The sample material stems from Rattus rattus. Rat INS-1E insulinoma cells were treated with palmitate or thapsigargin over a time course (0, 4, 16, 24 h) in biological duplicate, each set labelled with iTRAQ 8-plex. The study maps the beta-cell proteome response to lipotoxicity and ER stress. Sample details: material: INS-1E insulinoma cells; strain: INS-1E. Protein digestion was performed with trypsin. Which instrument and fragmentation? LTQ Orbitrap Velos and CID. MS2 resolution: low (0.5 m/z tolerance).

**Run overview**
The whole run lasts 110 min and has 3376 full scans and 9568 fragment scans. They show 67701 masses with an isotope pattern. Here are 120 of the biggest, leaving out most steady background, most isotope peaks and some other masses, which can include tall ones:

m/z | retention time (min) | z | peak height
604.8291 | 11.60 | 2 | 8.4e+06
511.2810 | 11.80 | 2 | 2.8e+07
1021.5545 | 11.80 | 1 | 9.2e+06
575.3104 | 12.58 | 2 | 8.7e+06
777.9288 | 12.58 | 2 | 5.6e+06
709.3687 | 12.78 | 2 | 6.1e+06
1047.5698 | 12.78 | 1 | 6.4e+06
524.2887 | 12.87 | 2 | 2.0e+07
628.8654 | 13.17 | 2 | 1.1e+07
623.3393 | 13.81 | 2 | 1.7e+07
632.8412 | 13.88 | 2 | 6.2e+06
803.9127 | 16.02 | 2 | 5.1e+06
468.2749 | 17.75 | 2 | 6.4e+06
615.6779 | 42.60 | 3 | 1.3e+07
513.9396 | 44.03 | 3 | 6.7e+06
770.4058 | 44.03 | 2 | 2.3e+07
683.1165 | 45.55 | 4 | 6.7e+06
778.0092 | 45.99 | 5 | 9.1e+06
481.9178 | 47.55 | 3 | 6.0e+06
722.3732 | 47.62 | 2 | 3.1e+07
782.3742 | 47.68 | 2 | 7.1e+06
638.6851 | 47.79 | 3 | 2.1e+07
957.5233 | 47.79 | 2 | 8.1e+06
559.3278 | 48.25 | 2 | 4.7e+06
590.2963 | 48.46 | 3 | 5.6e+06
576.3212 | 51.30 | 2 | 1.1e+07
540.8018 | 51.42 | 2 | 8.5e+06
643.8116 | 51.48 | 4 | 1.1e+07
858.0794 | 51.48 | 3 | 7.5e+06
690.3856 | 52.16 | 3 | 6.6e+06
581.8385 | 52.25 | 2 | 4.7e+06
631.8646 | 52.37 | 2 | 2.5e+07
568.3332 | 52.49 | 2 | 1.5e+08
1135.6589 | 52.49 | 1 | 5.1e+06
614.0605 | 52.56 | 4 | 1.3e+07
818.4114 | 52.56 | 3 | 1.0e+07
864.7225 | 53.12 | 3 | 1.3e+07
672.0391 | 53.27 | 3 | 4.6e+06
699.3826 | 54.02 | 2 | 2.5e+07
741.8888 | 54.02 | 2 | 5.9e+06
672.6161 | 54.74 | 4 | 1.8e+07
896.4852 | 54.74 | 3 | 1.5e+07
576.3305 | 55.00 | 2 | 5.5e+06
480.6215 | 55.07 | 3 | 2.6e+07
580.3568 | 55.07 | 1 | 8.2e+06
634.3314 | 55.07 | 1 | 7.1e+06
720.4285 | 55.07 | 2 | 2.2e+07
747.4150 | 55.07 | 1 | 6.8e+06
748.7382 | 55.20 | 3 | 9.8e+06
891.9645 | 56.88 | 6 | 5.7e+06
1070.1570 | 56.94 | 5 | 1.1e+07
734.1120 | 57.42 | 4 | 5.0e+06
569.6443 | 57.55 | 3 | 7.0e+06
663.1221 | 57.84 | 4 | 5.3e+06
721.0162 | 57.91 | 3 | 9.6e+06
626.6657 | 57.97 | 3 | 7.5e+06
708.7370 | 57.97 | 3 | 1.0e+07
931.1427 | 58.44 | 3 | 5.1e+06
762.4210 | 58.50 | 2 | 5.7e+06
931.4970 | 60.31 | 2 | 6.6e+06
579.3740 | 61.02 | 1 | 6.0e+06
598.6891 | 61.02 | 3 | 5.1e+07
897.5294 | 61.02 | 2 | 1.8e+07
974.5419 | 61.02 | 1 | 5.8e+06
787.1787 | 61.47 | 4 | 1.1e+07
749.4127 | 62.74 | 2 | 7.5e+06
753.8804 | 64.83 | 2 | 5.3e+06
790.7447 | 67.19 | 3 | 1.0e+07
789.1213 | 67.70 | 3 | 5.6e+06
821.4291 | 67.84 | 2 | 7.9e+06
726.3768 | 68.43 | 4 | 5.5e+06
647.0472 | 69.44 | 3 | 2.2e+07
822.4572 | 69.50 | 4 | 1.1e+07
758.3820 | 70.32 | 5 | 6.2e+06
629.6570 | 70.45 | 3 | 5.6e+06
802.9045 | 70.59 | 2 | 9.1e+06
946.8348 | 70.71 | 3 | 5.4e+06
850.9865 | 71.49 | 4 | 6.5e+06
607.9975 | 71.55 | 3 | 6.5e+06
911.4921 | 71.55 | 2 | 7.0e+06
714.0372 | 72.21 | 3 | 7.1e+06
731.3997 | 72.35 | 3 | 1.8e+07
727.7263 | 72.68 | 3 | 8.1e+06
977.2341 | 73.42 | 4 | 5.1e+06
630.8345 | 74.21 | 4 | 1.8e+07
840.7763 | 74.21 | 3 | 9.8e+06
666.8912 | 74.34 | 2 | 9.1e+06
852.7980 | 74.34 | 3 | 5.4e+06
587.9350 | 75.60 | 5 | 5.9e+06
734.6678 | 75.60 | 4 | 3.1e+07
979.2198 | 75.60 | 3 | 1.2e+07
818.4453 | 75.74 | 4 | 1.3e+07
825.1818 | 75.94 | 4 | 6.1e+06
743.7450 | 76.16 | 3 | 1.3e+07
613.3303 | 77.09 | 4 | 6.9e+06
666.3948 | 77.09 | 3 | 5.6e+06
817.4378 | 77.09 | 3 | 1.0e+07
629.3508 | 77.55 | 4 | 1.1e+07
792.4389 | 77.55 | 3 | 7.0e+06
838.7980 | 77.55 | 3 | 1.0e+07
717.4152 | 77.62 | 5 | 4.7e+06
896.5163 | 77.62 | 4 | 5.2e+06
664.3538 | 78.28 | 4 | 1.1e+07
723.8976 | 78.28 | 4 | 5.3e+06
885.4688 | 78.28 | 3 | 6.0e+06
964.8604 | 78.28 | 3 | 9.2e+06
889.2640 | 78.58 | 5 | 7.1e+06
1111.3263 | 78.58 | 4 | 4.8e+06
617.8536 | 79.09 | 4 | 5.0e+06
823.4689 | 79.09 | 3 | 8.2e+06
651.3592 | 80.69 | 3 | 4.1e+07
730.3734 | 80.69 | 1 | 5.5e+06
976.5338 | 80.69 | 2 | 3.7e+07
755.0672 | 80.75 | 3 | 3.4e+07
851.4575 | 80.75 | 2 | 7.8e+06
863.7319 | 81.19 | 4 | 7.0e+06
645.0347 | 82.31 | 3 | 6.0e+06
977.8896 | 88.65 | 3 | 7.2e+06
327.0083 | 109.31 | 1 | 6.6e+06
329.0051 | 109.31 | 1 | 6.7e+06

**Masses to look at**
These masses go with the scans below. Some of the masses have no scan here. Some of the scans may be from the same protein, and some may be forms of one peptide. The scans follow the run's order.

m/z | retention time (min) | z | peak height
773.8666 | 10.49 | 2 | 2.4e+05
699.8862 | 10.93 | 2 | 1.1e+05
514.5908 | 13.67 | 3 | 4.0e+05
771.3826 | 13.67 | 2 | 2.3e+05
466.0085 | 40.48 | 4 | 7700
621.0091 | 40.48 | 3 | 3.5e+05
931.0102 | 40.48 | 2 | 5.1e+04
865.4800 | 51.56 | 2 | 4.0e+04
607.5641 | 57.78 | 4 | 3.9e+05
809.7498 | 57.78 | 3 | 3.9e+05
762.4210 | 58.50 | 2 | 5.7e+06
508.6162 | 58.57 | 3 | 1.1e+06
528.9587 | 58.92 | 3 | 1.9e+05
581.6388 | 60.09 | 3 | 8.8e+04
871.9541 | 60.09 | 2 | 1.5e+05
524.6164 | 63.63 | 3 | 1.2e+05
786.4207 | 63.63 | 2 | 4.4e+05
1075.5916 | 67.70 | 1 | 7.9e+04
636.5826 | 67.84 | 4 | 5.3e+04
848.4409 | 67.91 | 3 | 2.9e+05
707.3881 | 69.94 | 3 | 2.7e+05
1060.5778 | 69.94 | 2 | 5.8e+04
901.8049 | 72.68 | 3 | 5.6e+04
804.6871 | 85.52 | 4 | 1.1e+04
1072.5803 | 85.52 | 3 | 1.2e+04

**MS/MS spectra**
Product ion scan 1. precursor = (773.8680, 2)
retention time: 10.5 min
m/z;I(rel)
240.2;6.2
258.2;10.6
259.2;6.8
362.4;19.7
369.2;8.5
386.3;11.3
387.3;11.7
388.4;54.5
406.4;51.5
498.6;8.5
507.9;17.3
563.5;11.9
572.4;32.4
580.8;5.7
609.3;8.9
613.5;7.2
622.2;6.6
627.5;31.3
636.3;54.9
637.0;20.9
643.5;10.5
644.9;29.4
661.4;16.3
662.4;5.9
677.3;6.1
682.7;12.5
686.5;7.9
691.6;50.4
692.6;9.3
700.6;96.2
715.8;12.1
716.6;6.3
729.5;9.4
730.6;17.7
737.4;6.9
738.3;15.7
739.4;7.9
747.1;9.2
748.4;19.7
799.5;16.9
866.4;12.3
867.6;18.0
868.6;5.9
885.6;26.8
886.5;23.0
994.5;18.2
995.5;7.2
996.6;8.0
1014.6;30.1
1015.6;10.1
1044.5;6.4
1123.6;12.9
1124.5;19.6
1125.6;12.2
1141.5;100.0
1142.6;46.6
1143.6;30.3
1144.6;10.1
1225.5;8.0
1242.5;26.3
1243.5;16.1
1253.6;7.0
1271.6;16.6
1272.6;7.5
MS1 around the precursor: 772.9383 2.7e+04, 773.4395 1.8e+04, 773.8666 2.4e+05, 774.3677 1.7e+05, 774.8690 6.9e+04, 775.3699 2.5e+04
Fragment matches: 799.5 y6, 1044.5 y9, 1141.5 y10, 406.4 b1, 661.4 b4, 748.4 b5, 885.6 b6, 1014.6 b7, 507.9 b7^2, 1271.6 b9, 700.6 b10^2, 258.2 y2-H2O, 386.3 y3-H2O, 387.3 y3-NH3, 1123.6 y10-H2O, 1124.5 y10-NH3, 643.5 b4-H2O, 867.6 b6-H2O, 996.6 b7-H2O, 1253.6 b9-H2O, 572.4 b3-H2O or b8^2, 868.6 b6-H2O M+1, 1015.6 b7 M+1, 1125.6 y10-NH3 M+1, 1142.6 y10 M+1, 1272.6 b9 M+1
Peptide: (+304.21)-TPSASHEEQQE 0.99

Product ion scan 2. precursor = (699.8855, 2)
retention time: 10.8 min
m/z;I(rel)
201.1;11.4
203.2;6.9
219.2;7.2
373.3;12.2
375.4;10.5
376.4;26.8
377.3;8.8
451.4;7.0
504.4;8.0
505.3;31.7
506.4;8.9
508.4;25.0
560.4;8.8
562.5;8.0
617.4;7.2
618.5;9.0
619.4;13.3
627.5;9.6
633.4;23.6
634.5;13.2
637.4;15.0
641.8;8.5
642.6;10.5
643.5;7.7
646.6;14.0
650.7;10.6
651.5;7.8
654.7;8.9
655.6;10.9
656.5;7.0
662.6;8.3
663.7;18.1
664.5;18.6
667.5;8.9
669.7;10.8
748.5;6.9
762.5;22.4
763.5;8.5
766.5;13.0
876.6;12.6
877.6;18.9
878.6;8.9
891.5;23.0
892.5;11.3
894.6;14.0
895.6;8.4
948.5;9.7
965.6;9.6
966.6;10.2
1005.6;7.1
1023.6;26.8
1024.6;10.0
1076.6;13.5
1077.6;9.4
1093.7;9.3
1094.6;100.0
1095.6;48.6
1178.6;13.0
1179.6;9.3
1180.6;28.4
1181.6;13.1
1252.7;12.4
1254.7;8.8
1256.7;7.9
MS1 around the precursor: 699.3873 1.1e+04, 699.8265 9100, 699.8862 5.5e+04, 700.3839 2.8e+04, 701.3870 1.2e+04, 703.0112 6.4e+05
Fragment matches: 451.4 y1, 508.4 y2, 637.4 y3, 766.5 y4, 894.6 y5, 1023.6 y6, 376.4 b1, 505.3 b2, 633.4 b3, 762.5 b4, 891.5 b5, 948.5 b6, 619.4 y3-H2O, 748.5 y4-H2O, 876.6 y5-H2O, 877.6 y5-NH3, 1005.6 y6-H2O, 377.3 b1 M+1, 506.4 b2 M+1, 763.5 b4 M+1, 878.6 y5-NH3 M+1, 892.5 b5 M+1, 895.6 y5 M+1, 1024.6 y6 M+1
Peptide: (+304.21)-AEQEEGK(+304.21) 0.99

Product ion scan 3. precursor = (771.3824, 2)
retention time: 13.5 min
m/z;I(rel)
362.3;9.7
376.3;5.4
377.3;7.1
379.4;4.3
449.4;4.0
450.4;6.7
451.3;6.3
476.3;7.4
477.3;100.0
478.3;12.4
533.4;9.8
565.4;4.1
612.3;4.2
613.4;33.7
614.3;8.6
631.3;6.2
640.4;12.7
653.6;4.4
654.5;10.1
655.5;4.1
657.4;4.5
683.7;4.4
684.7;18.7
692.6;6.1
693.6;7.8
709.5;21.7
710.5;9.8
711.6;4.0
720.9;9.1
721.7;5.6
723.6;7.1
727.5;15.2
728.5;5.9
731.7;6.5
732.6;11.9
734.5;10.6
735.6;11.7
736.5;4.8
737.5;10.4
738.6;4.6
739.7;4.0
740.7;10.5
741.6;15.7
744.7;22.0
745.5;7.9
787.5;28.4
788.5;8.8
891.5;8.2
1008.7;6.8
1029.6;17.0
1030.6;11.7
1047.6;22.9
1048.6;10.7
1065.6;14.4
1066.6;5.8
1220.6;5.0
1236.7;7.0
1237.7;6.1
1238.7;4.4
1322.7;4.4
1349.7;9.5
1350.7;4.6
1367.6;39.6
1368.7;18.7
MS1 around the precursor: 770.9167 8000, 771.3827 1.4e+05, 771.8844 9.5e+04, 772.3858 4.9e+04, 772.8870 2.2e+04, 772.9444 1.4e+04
Fragment matches: 787.5 y8, 1065.6 y10, 533.4 y10^2, 362.3 b1, 477.3 b2, 640.4 b3, 1367.6 b11, 1047.6 y10-H2O, 737.5 b4-H2O, 1349.7 b11-H2O, 449.4 a2, 727.5 a4, 478.3 b2 M+1, 738.6 b4-H2O M+1, 788.5 y8 M+1, 1066.6 y10 M+1, 1368.7 b11 M+1
Peptide: (+304.21)-GDYDGIGGRGDR 0.90

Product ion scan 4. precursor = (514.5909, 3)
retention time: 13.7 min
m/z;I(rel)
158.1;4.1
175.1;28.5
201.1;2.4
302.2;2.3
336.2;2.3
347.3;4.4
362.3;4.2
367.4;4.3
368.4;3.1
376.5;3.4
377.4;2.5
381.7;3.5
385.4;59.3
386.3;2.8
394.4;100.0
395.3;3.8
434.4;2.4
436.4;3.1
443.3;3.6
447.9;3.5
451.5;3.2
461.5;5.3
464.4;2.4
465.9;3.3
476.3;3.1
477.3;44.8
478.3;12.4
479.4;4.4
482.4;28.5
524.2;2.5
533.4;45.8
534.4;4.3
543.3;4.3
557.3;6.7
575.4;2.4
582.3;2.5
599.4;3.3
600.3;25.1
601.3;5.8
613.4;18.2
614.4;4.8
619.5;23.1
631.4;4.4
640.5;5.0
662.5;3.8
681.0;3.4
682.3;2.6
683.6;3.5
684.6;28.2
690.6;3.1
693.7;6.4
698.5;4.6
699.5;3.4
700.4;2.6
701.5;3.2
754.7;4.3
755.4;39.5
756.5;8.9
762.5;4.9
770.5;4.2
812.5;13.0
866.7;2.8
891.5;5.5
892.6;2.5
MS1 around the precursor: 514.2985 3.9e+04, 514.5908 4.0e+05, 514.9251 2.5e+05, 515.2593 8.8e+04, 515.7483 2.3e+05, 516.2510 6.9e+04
Same neutral mass as scan 3, in a different charge state and at about the same time. Shared peaks include scan 3's b1, b2, b3 and y10^2.
Fragment matches: 175.1 y1, 347.3 y3, 394.4 y8^2, 533.4 y10^2, 362.3 b1, 477.3 b2, 640.5 b3, 755.4 b4, 812.5 b5, 684.6 b11^2, 543.3 y5-NH3, 600.3 y6-NH3, 385.4 y8-H2O^2, 478.3 b2 M+1, 601.3 y6-NH3 M+1, 756.5 b4 M+1
Peptide: (+304.21)-GDYDGIGGRGDR 0.99

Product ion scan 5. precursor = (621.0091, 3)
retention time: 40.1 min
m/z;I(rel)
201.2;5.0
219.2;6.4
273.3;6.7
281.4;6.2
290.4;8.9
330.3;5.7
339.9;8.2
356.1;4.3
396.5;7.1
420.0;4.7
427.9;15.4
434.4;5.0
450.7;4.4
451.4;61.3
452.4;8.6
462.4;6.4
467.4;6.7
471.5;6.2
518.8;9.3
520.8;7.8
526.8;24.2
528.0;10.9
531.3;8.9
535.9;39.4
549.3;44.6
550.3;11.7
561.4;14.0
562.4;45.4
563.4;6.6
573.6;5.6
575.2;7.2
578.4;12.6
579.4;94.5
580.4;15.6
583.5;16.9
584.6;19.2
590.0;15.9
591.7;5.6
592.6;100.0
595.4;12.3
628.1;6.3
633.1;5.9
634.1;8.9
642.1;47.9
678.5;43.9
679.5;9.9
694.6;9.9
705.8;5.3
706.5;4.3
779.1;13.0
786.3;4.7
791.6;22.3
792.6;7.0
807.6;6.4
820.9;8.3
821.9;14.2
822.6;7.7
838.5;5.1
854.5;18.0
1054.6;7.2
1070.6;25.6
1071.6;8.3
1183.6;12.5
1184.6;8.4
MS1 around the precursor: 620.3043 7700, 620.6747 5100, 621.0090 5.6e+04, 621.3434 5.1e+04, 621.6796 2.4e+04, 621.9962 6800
Fragment matches: 451.4 y1, 579.4 y2, 290.4 y2^2, 678.5 y3, 339.9 y3^2, 791.6 y4, 396.5 y4^2, 584.6 y7^2, 628.1 y8^2, 694.6 b4, 1070.6 b7, 535.9 b7^2, 1183.6 b8, 592.6 b8^2, 642.1 b9^2, 434.4 y1-NH3, 561.4 y2-H2O, 562.4 y2-NH3, 526.8 b7-H2O^2, 583.5 b8-H2O^2, 633.1 b9-H2O^2, 452.4 y1 M+1, 563.4 y2-NH3 M+1, 580.4 y2 M+1, 679.5 y3 M+1, 792.6 y4 M+1, 1071.6 b7 M+1, 1184.6 b8 M+1
Peptide: (+304.21)-NMGSW(+31.99)ASLVQK(+304.21) 0.85

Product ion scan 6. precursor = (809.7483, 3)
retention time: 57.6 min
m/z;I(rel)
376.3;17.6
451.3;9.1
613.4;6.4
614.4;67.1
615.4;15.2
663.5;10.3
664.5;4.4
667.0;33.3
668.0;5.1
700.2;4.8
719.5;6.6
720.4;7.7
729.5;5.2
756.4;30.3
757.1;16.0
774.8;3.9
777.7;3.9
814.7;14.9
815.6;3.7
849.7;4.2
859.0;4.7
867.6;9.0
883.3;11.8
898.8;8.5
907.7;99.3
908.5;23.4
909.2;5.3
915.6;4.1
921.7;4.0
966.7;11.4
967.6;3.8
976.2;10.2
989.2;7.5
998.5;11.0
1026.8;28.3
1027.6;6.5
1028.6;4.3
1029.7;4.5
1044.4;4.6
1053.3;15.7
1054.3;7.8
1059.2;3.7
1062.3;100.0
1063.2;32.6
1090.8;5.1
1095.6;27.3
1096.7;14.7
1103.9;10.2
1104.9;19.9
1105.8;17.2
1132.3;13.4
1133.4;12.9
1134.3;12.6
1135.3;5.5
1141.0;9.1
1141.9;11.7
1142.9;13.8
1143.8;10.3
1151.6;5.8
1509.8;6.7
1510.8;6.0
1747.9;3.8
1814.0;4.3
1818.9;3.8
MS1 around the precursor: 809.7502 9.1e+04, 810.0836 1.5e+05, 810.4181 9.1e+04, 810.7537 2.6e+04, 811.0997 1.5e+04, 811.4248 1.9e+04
Fragment matches: 451.3 y1, 614.4 y2, 729.5 y3, 915.6 y5, 1029.7 y6, 667.0 y8^2, 883.3 y12^2, 976.2 y14^2, 1026.8 y15^2, 376.3 b1, 663.5 b4, 720.4 b5, 867.6 b6, 966.7 b7, 1095.6 b8, 700.2 b10^2, 756.4 b11^2, 814.7 b12^2, 1814.0 b14, 907.7 b14^2, 989.2 b15^2, 1747.9 y12-NH3, 615.4 y2 M+1, 664.5 b4 M+1, 967.6 b7 M+1, 1096.7 b8 M+1
Peptide: (+304.21)-ATGEGFVEFRNDADYK(+304.21) 0.99

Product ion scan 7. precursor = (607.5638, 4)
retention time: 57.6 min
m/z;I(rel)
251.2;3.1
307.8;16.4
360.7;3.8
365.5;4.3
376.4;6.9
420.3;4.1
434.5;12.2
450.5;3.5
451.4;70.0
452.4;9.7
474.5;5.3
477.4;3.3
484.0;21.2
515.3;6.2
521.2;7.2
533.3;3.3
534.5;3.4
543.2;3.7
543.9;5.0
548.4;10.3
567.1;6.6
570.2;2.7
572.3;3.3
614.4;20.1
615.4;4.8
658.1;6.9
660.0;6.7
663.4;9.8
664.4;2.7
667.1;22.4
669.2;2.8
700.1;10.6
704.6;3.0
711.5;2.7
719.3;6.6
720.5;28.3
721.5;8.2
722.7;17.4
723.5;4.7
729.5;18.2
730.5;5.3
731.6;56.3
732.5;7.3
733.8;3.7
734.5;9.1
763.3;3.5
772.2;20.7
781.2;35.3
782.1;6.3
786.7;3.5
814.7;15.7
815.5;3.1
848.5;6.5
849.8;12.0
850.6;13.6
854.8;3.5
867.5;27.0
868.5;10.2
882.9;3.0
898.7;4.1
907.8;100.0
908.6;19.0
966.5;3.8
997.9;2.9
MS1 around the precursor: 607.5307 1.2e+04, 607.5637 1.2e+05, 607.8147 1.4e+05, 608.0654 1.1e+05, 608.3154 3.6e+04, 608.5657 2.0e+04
The same neutral mass as scan 6, at another charge and at about the same time. Recurring here: that scan's b7, b10^2, b12^2, b14^2, y1, y2, y3 and y8^2.
Fragment matches: 451.4 y1, 614.4 y2, 307.8 y2^2, 729.5 y3, 667.1 y8^2, 731.6 y9^2, 781.2 y10^2, 376.4 b1, 477.4 b2, 534.5 b3, 663.4 b4, 720.5 b5, 867.5 b6, 966.5 b7, 484.0 b7^2, 548.4 b8^2, 700.1 b10^2, 814.7 b12^2, 849.8 b13^2, 907.8 b14^2, 711.5 y3-H2O, 434.5 b6^2 or y1-NH3, 452.4 y1 M+1, 615.4 y2 M+1, 664.4 b4 M+1, 721.5 b5 M+1, 730.5 y3 M+1, 868.5 b6 M+1
Peptide: (+304.21)-ATGEGFVEFRNDADYK(+304.21) 0.99

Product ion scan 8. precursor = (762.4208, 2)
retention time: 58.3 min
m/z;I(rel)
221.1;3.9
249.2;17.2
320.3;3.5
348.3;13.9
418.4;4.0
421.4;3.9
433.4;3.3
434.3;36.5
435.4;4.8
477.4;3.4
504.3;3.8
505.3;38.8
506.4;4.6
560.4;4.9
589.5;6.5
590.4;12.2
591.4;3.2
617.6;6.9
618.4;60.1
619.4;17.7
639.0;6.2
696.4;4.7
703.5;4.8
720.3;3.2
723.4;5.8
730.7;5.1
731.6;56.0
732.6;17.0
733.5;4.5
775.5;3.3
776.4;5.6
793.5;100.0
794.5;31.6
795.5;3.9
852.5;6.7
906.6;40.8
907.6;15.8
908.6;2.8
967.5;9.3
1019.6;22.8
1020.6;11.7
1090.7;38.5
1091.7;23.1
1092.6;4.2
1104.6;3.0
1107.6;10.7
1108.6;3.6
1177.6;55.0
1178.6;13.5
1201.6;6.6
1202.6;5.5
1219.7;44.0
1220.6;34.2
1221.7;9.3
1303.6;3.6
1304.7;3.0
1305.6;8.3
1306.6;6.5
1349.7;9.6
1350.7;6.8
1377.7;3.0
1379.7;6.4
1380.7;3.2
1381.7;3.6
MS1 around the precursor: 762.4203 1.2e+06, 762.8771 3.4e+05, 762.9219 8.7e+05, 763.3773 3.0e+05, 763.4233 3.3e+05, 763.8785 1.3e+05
Fragment matches: 320.3 y5^2, 696.4 y6, 793.5 y7, 906.6 y8, 1019.6 y9, 1090.7 y10, 434.3 b1, 505.3 b2, 618.4 b3, 731.6 b4, 1349.7 b10, 775.5 y7-H2O, 776.4 y7-NH3, 477.4 a2, 590.4 a3, 703.5 a4, 435.4 b1 M+1, 506.4 b2 M+1, 619.4 b3 M+1, 732.6 b4 M+1, 794.5 y7 M+1, 907.6 y8 M+1, 1020.6 y9 M+1, 1091.7 y10 M+1, 1350.7 b10 M+1
Peptide: (+304.21)-EAIIPGSVYDR 0.99

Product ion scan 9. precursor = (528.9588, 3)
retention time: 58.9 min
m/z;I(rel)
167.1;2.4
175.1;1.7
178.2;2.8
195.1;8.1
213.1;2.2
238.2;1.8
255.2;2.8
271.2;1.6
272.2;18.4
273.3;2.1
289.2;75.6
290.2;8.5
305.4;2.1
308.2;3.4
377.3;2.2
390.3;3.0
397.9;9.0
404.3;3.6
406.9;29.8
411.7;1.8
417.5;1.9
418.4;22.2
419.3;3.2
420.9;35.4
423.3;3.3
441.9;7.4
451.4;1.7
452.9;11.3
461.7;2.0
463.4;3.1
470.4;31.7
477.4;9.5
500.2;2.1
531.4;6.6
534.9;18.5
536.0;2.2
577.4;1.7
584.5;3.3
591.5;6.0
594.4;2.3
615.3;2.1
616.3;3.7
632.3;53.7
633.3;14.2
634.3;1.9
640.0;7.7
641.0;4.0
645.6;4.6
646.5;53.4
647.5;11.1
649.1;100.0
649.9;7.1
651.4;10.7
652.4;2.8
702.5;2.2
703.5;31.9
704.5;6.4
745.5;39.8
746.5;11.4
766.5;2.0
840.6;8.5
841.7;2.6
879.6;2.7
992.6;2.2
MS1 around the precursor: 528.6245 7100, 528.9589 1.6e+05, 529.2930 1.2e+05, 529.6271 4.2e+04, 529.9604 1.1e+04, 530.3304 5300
Fragment matches: 289.2 y2, 404.3 y3, 632.3 y5, 745.5 y6, 441.9 y7^2, 470.4 y8^2, 584.5 y10^2, 418.4 b1, 531.4 b2, 646.5 b3, 703.5 b4, 840.6 b5, 420.9 b5^2, 477.4 b6^2, 534.9 b7^2, 591.5 b8^2, 649.1 b9^2, 272.2 y2-NH3, 615.3 y5-NH3, 390.3 a1, 419.3 b1 M+1, 633.3 y5 M+1, 647.5 b3 M+1, 704.5 b4 M+1, 746.5 y6 M+1, 841.7 b5 M+1
Peptide: (+304.21)-IIN(+0.98)GHLDLDNR 0.99

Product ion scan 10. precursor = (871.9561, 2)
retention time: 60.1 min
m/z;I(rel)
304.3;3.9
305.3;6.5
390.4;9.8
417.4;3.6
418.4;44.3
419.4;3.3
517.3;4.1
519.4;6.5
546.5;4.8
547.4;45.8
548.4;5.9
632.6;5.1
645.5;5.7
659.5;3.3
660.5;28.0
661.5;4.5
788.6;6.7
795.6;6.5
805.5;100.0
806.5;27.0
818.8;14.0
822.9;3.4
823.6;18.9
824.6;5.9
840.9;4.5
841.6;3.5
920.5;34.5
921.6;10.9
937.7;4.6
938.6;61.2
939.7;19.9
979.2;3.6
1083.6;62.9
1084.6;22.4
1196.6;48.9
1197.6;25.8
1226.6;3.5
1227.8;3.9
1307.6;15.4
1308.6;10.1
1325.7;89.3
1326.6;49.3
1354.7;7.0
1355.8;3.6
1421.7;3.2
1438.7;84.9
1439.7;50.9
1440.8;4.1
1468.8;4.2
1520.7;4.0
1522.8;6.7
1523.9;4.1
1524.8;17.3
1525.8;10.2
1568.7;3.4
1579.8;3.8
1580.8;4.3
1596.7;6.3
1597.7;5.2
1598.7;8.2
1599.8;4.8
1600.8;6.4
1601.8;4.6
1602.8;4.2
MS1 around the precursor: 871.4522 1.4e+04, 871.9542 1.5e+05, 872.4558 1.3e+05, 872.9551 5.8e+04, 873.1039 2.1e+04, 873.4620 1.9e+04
Fragment matches: 517.3 y4, 645.5 y5, 805.5 y6, 920.5 y7, 1083.6 y8, 1196.6 y9, 1325.7 y10, 418.4 b1, 547.4 b2, 660.5 b3, 823.6 b4, 938.6 b5, 1226.6 b7, 1354.7 b8, 1307.6 y10-H2O, 390.4 a1, 519.4 a2, 632.6 a3, 795.6 a4, 419.4 b1 M+1, 548.4 b2 M+1, 661.5 b3 M+1, 806.5 y6 M+1, 824.6 b4 M+1, 921.6 y7 M+1, 939.7 b5 M+1, 1084.6 y8 M+1, 1197.6 y9 M+1, 1308.6 y10-H2O M+1, 1326.6 y10 M+1, 1355.8 b8 M+1
Peptide: (+304.21)-IELYDC(+57.02)QQITR 0.99

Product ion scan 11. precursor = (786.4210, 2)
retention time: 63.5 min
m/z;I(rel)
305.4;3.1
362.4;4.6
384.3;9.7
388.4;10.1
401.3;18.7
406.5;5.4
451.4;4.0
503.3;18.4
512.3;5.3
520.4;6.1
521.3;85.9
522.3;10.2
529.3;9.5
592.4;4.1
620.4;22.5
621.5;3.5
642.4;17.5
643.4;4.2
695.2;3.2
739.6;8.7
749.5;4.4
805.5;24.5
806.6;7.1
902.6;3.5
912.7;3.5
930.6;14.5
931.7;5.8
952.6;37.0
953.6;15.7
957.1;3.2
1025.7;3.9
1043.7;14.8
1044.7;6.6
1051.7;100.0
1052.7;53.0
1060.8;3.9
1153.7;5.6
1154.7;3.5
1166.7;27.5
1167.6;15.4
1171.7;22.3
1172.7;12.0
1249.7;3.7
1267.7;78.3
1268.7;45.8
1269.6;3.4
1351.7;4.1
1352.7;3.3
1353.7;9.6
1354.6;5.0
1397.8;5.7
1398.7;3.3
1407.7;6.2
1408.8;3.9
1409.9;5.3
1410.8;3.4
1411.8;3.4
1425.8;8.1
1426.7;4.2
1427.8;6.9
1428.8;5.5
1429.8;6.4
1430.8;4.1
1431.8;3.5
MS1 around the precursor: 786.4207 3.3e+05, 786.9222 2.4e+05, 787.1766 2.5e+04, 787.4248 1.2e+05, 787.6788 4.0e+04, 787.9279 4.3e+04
Fragment matches: 401.3 y3, 529.3 y4, 642.4 y5, 805.5 y6, 952.6 y7, 1051.7 y8, 1166.7 y9, 406.5 b1, 521.3 b2, 620.4 b3, 930.6 b5, 1043.7 b6, 1171.7 b7, 1397.8 b9, 384.3 y3-NH3, 512.3 y4-NH3, 503.3 b2-H2O, 749.5 b4-H2O, 912.7 b5-H2O, 1025.7 b6-H2O, 1153.7 b7-H2O, 592.4 a3, 739.6 a4, 902.6 a5, 522.3 b2 M+1, 621.5 b3 M+1, 643.4 y5 M+1, 806.6 y6 M+1, 931.7 b5 M+1, 953.6 y7 M+1, 1044.7 b6 M+1, 1052.7 y8 M+1, 1167.6 y9 M+1, 1172.7 b7 M+1, 1398.7 b9 M+1
Peptide: (+304.21)-TDVFYLQPER 0.99

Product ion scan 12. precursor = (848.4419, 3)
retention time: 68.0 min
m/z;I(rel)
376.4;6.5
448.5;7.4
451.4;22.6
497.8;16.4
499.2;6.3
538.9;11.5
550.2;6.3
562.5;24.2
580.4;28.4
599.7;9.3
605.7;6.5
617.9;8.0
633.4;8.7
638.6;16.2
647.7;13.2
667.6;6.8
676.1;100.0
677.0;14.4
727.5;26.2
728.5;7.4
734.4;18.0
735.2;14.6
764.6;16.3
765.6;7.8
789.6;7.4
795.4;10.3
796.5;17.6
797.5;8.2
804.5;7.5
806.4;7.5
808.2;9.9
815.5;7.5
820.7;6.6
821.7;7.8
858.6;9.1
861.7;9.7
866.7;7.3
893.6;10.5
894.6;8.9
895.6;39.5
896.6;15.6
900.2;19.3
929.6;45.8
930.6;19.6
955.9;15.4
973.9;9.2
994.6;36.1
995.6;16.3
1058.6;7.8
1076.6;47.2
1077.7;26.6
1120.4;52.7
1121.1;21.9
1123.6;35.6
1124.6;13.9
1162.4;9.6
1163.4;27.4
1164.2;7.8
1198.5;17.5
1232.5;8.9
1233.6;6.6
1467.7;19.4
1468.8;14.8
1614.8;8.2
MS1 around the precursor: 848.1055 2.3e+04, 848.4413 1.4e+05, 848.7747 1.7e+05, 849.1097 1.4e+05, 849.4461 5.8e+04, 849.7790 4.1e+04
Fragment matches: 451.4 y1, 580.4 y2, 727.5 y3, 929.6 y5, 1076.6 y6, 538.9 y6^2, 667.6 y9^2, 376.4 b1, 633.4 b4, 796.5 b5, 895.6 b6, 448.5 b6^2, 994.6 b7, 497.8 b7^2, 1123.6 b8, 605.7 b9^2, 1467.7 b12, 734.4 b12^2, 1614.8 b13, 808.2 b13^2, 858.6 b14^2, 1058.6 y6-H2O, 647.7 b10-H2O^2, 676.1 b11-H2O^2, 900.2 b15-H2O^2, 562.5 y2-H2O or b8^2, 728.5 y3 M+1, 797.5 b5 M+1, 896.6 b6 M+1, 930.6 y5 M+1, 995.6 b7 M+1, 1077.7 y6 M+1, 1124.6 b8 M+1, 1468.8 b12 M+1
Peptide: (+304.21)-AGAEYVVESTGVFTTM(+15.99)EK(+304.21) 0.99

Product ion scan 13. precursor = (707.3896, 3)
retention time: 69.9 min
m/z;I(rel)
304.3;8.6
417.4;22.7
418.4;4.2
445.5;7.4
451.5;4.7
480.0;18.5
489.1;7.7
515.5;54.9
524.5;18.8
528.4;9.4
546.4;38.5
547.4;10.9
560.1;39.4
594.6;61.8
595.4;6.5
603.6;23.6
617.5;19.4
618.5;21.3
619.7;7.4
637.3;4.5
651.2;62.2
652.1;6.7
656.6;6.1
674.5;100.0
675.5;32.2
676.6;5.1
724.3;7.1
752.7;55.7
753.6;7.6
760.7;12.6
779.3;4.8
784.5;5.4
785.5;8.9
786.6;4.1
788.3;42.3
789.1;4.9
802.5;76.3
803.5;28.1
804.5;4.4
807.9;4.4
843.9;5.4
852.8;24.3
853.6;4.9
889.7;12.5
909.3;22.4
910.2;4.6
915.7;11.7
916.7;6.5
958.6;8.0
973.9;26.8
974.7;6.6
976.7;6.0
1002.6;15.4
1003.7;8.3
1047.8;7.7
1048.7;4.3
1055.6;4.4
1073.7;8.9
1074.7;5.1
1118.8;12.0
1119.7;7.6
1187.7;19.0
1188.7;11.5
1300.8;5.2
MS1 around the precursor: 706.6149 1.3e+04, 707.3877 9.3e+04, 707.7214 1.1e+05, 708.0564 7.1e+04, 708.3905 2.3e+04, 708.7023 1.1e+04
Fragment matches: 304.3 y2, 417.4 y3, 546.4 y4, 617.5 y5, 674.5 y6, 802.5 y7, 915.7 y8, 1002.6 y9, 1073.7 y10, 618.5 b3, 760.7 b5, 889.7 b6, 976.7 b7, 1047.8 b8, 524.5 b8^2, 1118.8 b9, 560.1 b9^2, 603.6 b10^2, 724.3 b12^2, 752.7 b13^2, 788.3 b14^2, 852.8 b15^2, 909.3 b16^2, 973.9 b17^2, 784.5 y7-H2O, 785.5 y7-NH3, 1055.6 y10-H2O, 958.6 b7-H2O, 1187.7 b10-H2O, 594.6 b10-H2O^2, 1300.8 b11-H2O, 651.2 b11-H2O^2, 528.4 y4-H2O or y10-H2O^2, 418.4 y3 M+1, 547.4 y4 M+1, 619.7 b3 M+1, 675.5 y6 M+1, 786.6 y7-NH3 M+1, 803.5 y7 M+1, 916.7 y8 M+1, 1003.7 y9 M+1, 1048.7 b8 M+1, 1074.7 y10 M+1, 1119.7 b9 M+1, 1188.7 b10-H2O M+1
Peptide: (+304.21)-SLLAAESAASLQGAELER 0.99

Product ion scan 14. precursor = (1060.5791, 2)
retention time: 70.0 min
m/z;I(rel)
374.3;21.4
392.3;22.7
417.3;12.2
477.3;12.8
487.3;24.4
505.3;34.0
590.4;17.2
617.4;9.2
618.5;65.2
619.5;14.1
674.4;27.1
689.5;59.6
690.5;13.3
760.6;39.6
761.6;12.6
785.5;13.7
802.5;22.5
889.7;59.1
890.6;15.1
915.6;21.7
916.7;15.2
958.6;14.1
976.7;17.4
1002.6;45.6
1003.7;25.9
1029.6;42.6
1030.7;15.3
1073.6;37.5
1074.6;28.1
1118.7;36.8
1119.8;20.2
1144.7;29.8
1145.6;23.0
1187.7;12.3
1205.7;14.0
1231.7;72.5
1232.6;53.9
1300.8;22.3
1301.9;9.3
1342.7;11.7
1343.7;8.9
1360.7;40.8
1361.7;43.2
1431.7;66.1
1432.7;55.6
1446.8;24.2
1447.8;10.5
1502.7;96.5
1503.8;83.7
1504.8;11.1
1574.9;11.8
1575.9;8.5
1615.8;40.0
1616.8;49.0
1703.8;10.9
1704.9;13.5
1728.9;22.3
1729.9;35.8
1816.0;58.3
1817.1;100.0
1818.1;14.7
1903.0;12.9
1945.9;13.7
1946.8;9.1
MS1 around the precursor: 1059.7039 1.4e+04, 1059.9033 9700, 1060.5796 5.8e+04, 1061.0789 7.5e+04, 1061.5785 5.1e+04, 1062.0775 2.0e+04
Same neutral mass as scan 13, at another charge and at about the same time. The peaks in common include that scan's b9, y3, y5, y6, y7, y8, y9 and y10.
Fragment matches: 417.3 y3, 617.4 y5, 674.4 y6, 802.5 y7, 915.6 y8, 1002.6 y9, 1073.6 y10, 1144.7 y11, 1231.7 y12, 1360.7 y13, 1431.7 y14, 1502.7 y15, 1615.8 y16, 1728.9 y17, 392.3 b1, 505.3 b2, 618.5 b3, 689.5 b4, 760.6 b5, 889.7 b6, 976.7 b7, 1118.7 b9, 1205.7 b10, 1446.8 b12, 1574.9 b14, 1703.8 b15, 1817.1 b16, 785.5 y7-NH3, 1342.7 y13-H2O, 487.3 b2-H2O, 958.6 b7-H2O, 1029.6 b8-H2O, 1187.7 b10-H2O, 1300.8 b11-H2O, 477.3 a2, 590.4 a3, 619.5 b3 M+1, 690.5 b4 M+1, 761.6 b5 M+1, 890.6 b6 M+1, 916.7 y8 M+1, 1003.7 y9 M+1, 1030.7 b8-H2O M+1, 1074.6 y10 M+1, 1119.8 b9 M+1, 1145.6 y11 M+1, 1232.6 y12 M+1, 1301.9 b11-H2O M+1, 1361.7 y13 M+1, 1432.7 y14 M+1, 1447.8 b12 M+1, 1503.8 y15 M+1, 1575.9 b14 M+1, 1616.8 y16 M+1, 1704.9 b15 M+1, 1818.1 b16 M+1
Peptide: (+304.21)-SLLAAESAASLQGAELER 0.99

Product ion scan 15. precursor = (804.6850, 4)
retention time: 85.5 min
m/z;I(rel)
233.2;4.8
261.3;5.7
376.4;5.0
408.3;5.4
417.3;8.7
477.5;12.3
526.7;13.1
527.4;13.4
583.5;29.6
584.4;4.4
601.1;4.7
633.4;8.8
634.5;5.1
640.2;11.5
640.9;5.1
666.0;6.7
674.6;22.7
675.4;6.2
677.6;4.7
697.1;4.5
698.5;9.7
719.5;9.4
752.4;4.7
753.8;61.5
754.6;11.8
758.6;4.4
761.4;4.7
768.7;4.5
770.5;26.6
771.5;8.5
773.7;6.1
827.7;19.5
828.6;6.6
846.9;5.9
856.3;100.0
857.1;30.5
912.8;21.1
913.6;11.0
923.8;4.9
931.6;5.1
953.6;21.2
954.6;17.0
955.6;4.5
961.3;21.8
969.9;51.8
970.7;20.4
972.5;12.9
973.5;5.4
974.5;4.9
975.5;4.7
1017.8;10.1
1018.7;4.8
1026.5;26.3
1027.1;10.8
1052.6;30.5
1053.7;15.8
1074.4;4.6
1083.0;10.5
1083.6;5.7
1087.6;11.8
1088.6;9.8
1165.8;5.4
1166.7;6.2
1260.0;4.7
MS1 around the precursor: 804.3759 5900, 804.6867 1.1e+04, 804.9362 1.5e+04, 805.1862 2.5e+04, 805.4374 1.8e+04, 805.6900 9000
Fragment matches: 698.5 y7, 827.7 y16^2, 856.3 y17^2, 912.8 y18^2, 969.9 y19^2, 1026.5 y20^2, 1083.0 y21^2, 719.5 b4, 953.6 b6, 1052.6 b7, 1165.8 b8, 640.2 b9^2, 753.8 b11^2, 1260.0 b21^2, 477.5 b6^2 or a2, 583.5 b8^2 or y6-H2O, 1053.7 b7 M+1
Peptide: (+304.21)-SIVDAYVLLNLGDSVTTDHISPAGNIAR 0.90

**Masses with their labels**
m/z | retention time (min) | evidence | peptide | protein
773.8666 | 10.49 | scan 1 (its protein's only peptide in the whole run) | (+304.21)-TPSASHEEQQE | Sgta (rests on one peptide)
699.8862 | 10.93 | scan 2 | (+304.21)-AEQEEGK(+304.21) | Pnn
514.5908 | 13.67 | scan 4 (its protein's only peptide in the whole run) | (+304.21)-GDYDGIGGRGDR | Ddx3x (rests on one peptide)
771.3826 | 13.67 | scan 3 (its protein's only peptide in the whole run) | (+304.21)-GDYDGIGGRGDR | Ddx3x (rests on one peptide)
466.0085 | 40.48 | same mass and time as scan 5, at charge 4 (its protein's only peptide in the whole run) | (+304.21)-NMGSW(+31.99)ASLVQK(+304.21) | Brd4 (rests on one peptide)
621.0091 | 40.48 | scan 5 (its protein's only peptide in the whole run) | (+304.21)-NMGSW(+31.99)ASLVQK(+304.21) | Brd4 (rests on one peptide)
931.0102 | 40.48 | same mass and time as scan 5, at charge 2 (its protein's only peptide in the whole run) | (+304.21)-NMGSW(+31.99)ASLVQK(+304.21) | Brd4 (rests on one peptide)
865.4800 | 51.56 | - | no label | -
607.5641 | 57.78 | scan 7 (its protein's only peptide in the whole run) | (+304.21)-ATGEGFVEFRNDADYK(+304.21) | Rbm12 (rests on one peptide)
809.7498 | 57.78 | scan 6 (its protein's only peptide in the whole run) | (+304.21)-ATGEGFVEFRNDADYK(+304.21) | Rbm12 (rests on one peptide)
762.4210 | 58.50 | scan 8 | (+304.21)-EAIIPGSVYDR | Upf1
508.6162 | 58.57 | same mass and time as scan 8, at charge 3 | (+304.21)-EAIIPGSVYDR | Upf1
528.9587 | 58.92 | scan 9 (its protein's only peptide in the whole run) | (+304.21)-IIN(+0.98)GHLDLDNR | Ufl1 (rests on one peptide)
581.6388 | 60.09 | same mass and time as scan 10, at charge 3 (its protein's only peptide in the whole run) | (+304.21)-IELYDC(+57.02)QQITR | Fbxl20 (rests on one peptide)
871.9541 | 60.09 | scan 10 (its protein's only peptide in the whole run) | (+304.21)-IELYDC(+57.02)QQITR | Fbxl20 (rests on one peptide)
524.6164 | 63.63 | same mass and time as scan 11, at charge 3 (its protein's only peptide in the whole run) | (+304.21)-TDVFYLQPER | Zmym4 (rests on one peptide)
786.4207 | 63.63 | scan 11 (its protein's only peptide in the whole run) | (+304.21)-TDVFYLQPER | Zmym4 (rests on one peptide)
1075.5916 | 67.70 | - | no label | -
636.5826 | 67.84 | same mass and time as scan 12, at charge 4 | (+304.21)-AGAEYVVESTGVFTTM(+15.99)EK(+304.21) | Gapdh
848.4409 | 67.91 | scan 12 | (+304.21)-AGAEYVVESTGVFTTM(+15.99)EK(+304.21) | Gapdh
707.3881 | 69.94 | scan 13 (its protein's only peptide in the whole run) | (+304.21)-SLLAAESAASLQGAELER | Slc2a13 (rests on one peptide)
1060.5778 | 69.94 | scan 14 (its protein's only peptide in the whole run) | (+304.21)-SLLAAESAASLQGAELER | Slc2a13 (rests on one peptide)
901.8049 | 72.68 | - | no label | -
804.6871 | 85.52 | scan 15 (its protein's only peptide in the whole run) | (+304.21)-SIVDAYVLLNLGDSVTTDHISPAGNIAR | Aco1 (rests on one peptide)
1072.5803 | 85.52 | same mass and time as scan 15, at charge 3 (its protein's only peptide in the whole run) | (+304.21)-SIVDAYVLLNLGDSVTTDHISPAGNIAR | Aco1 (rests on one peptide)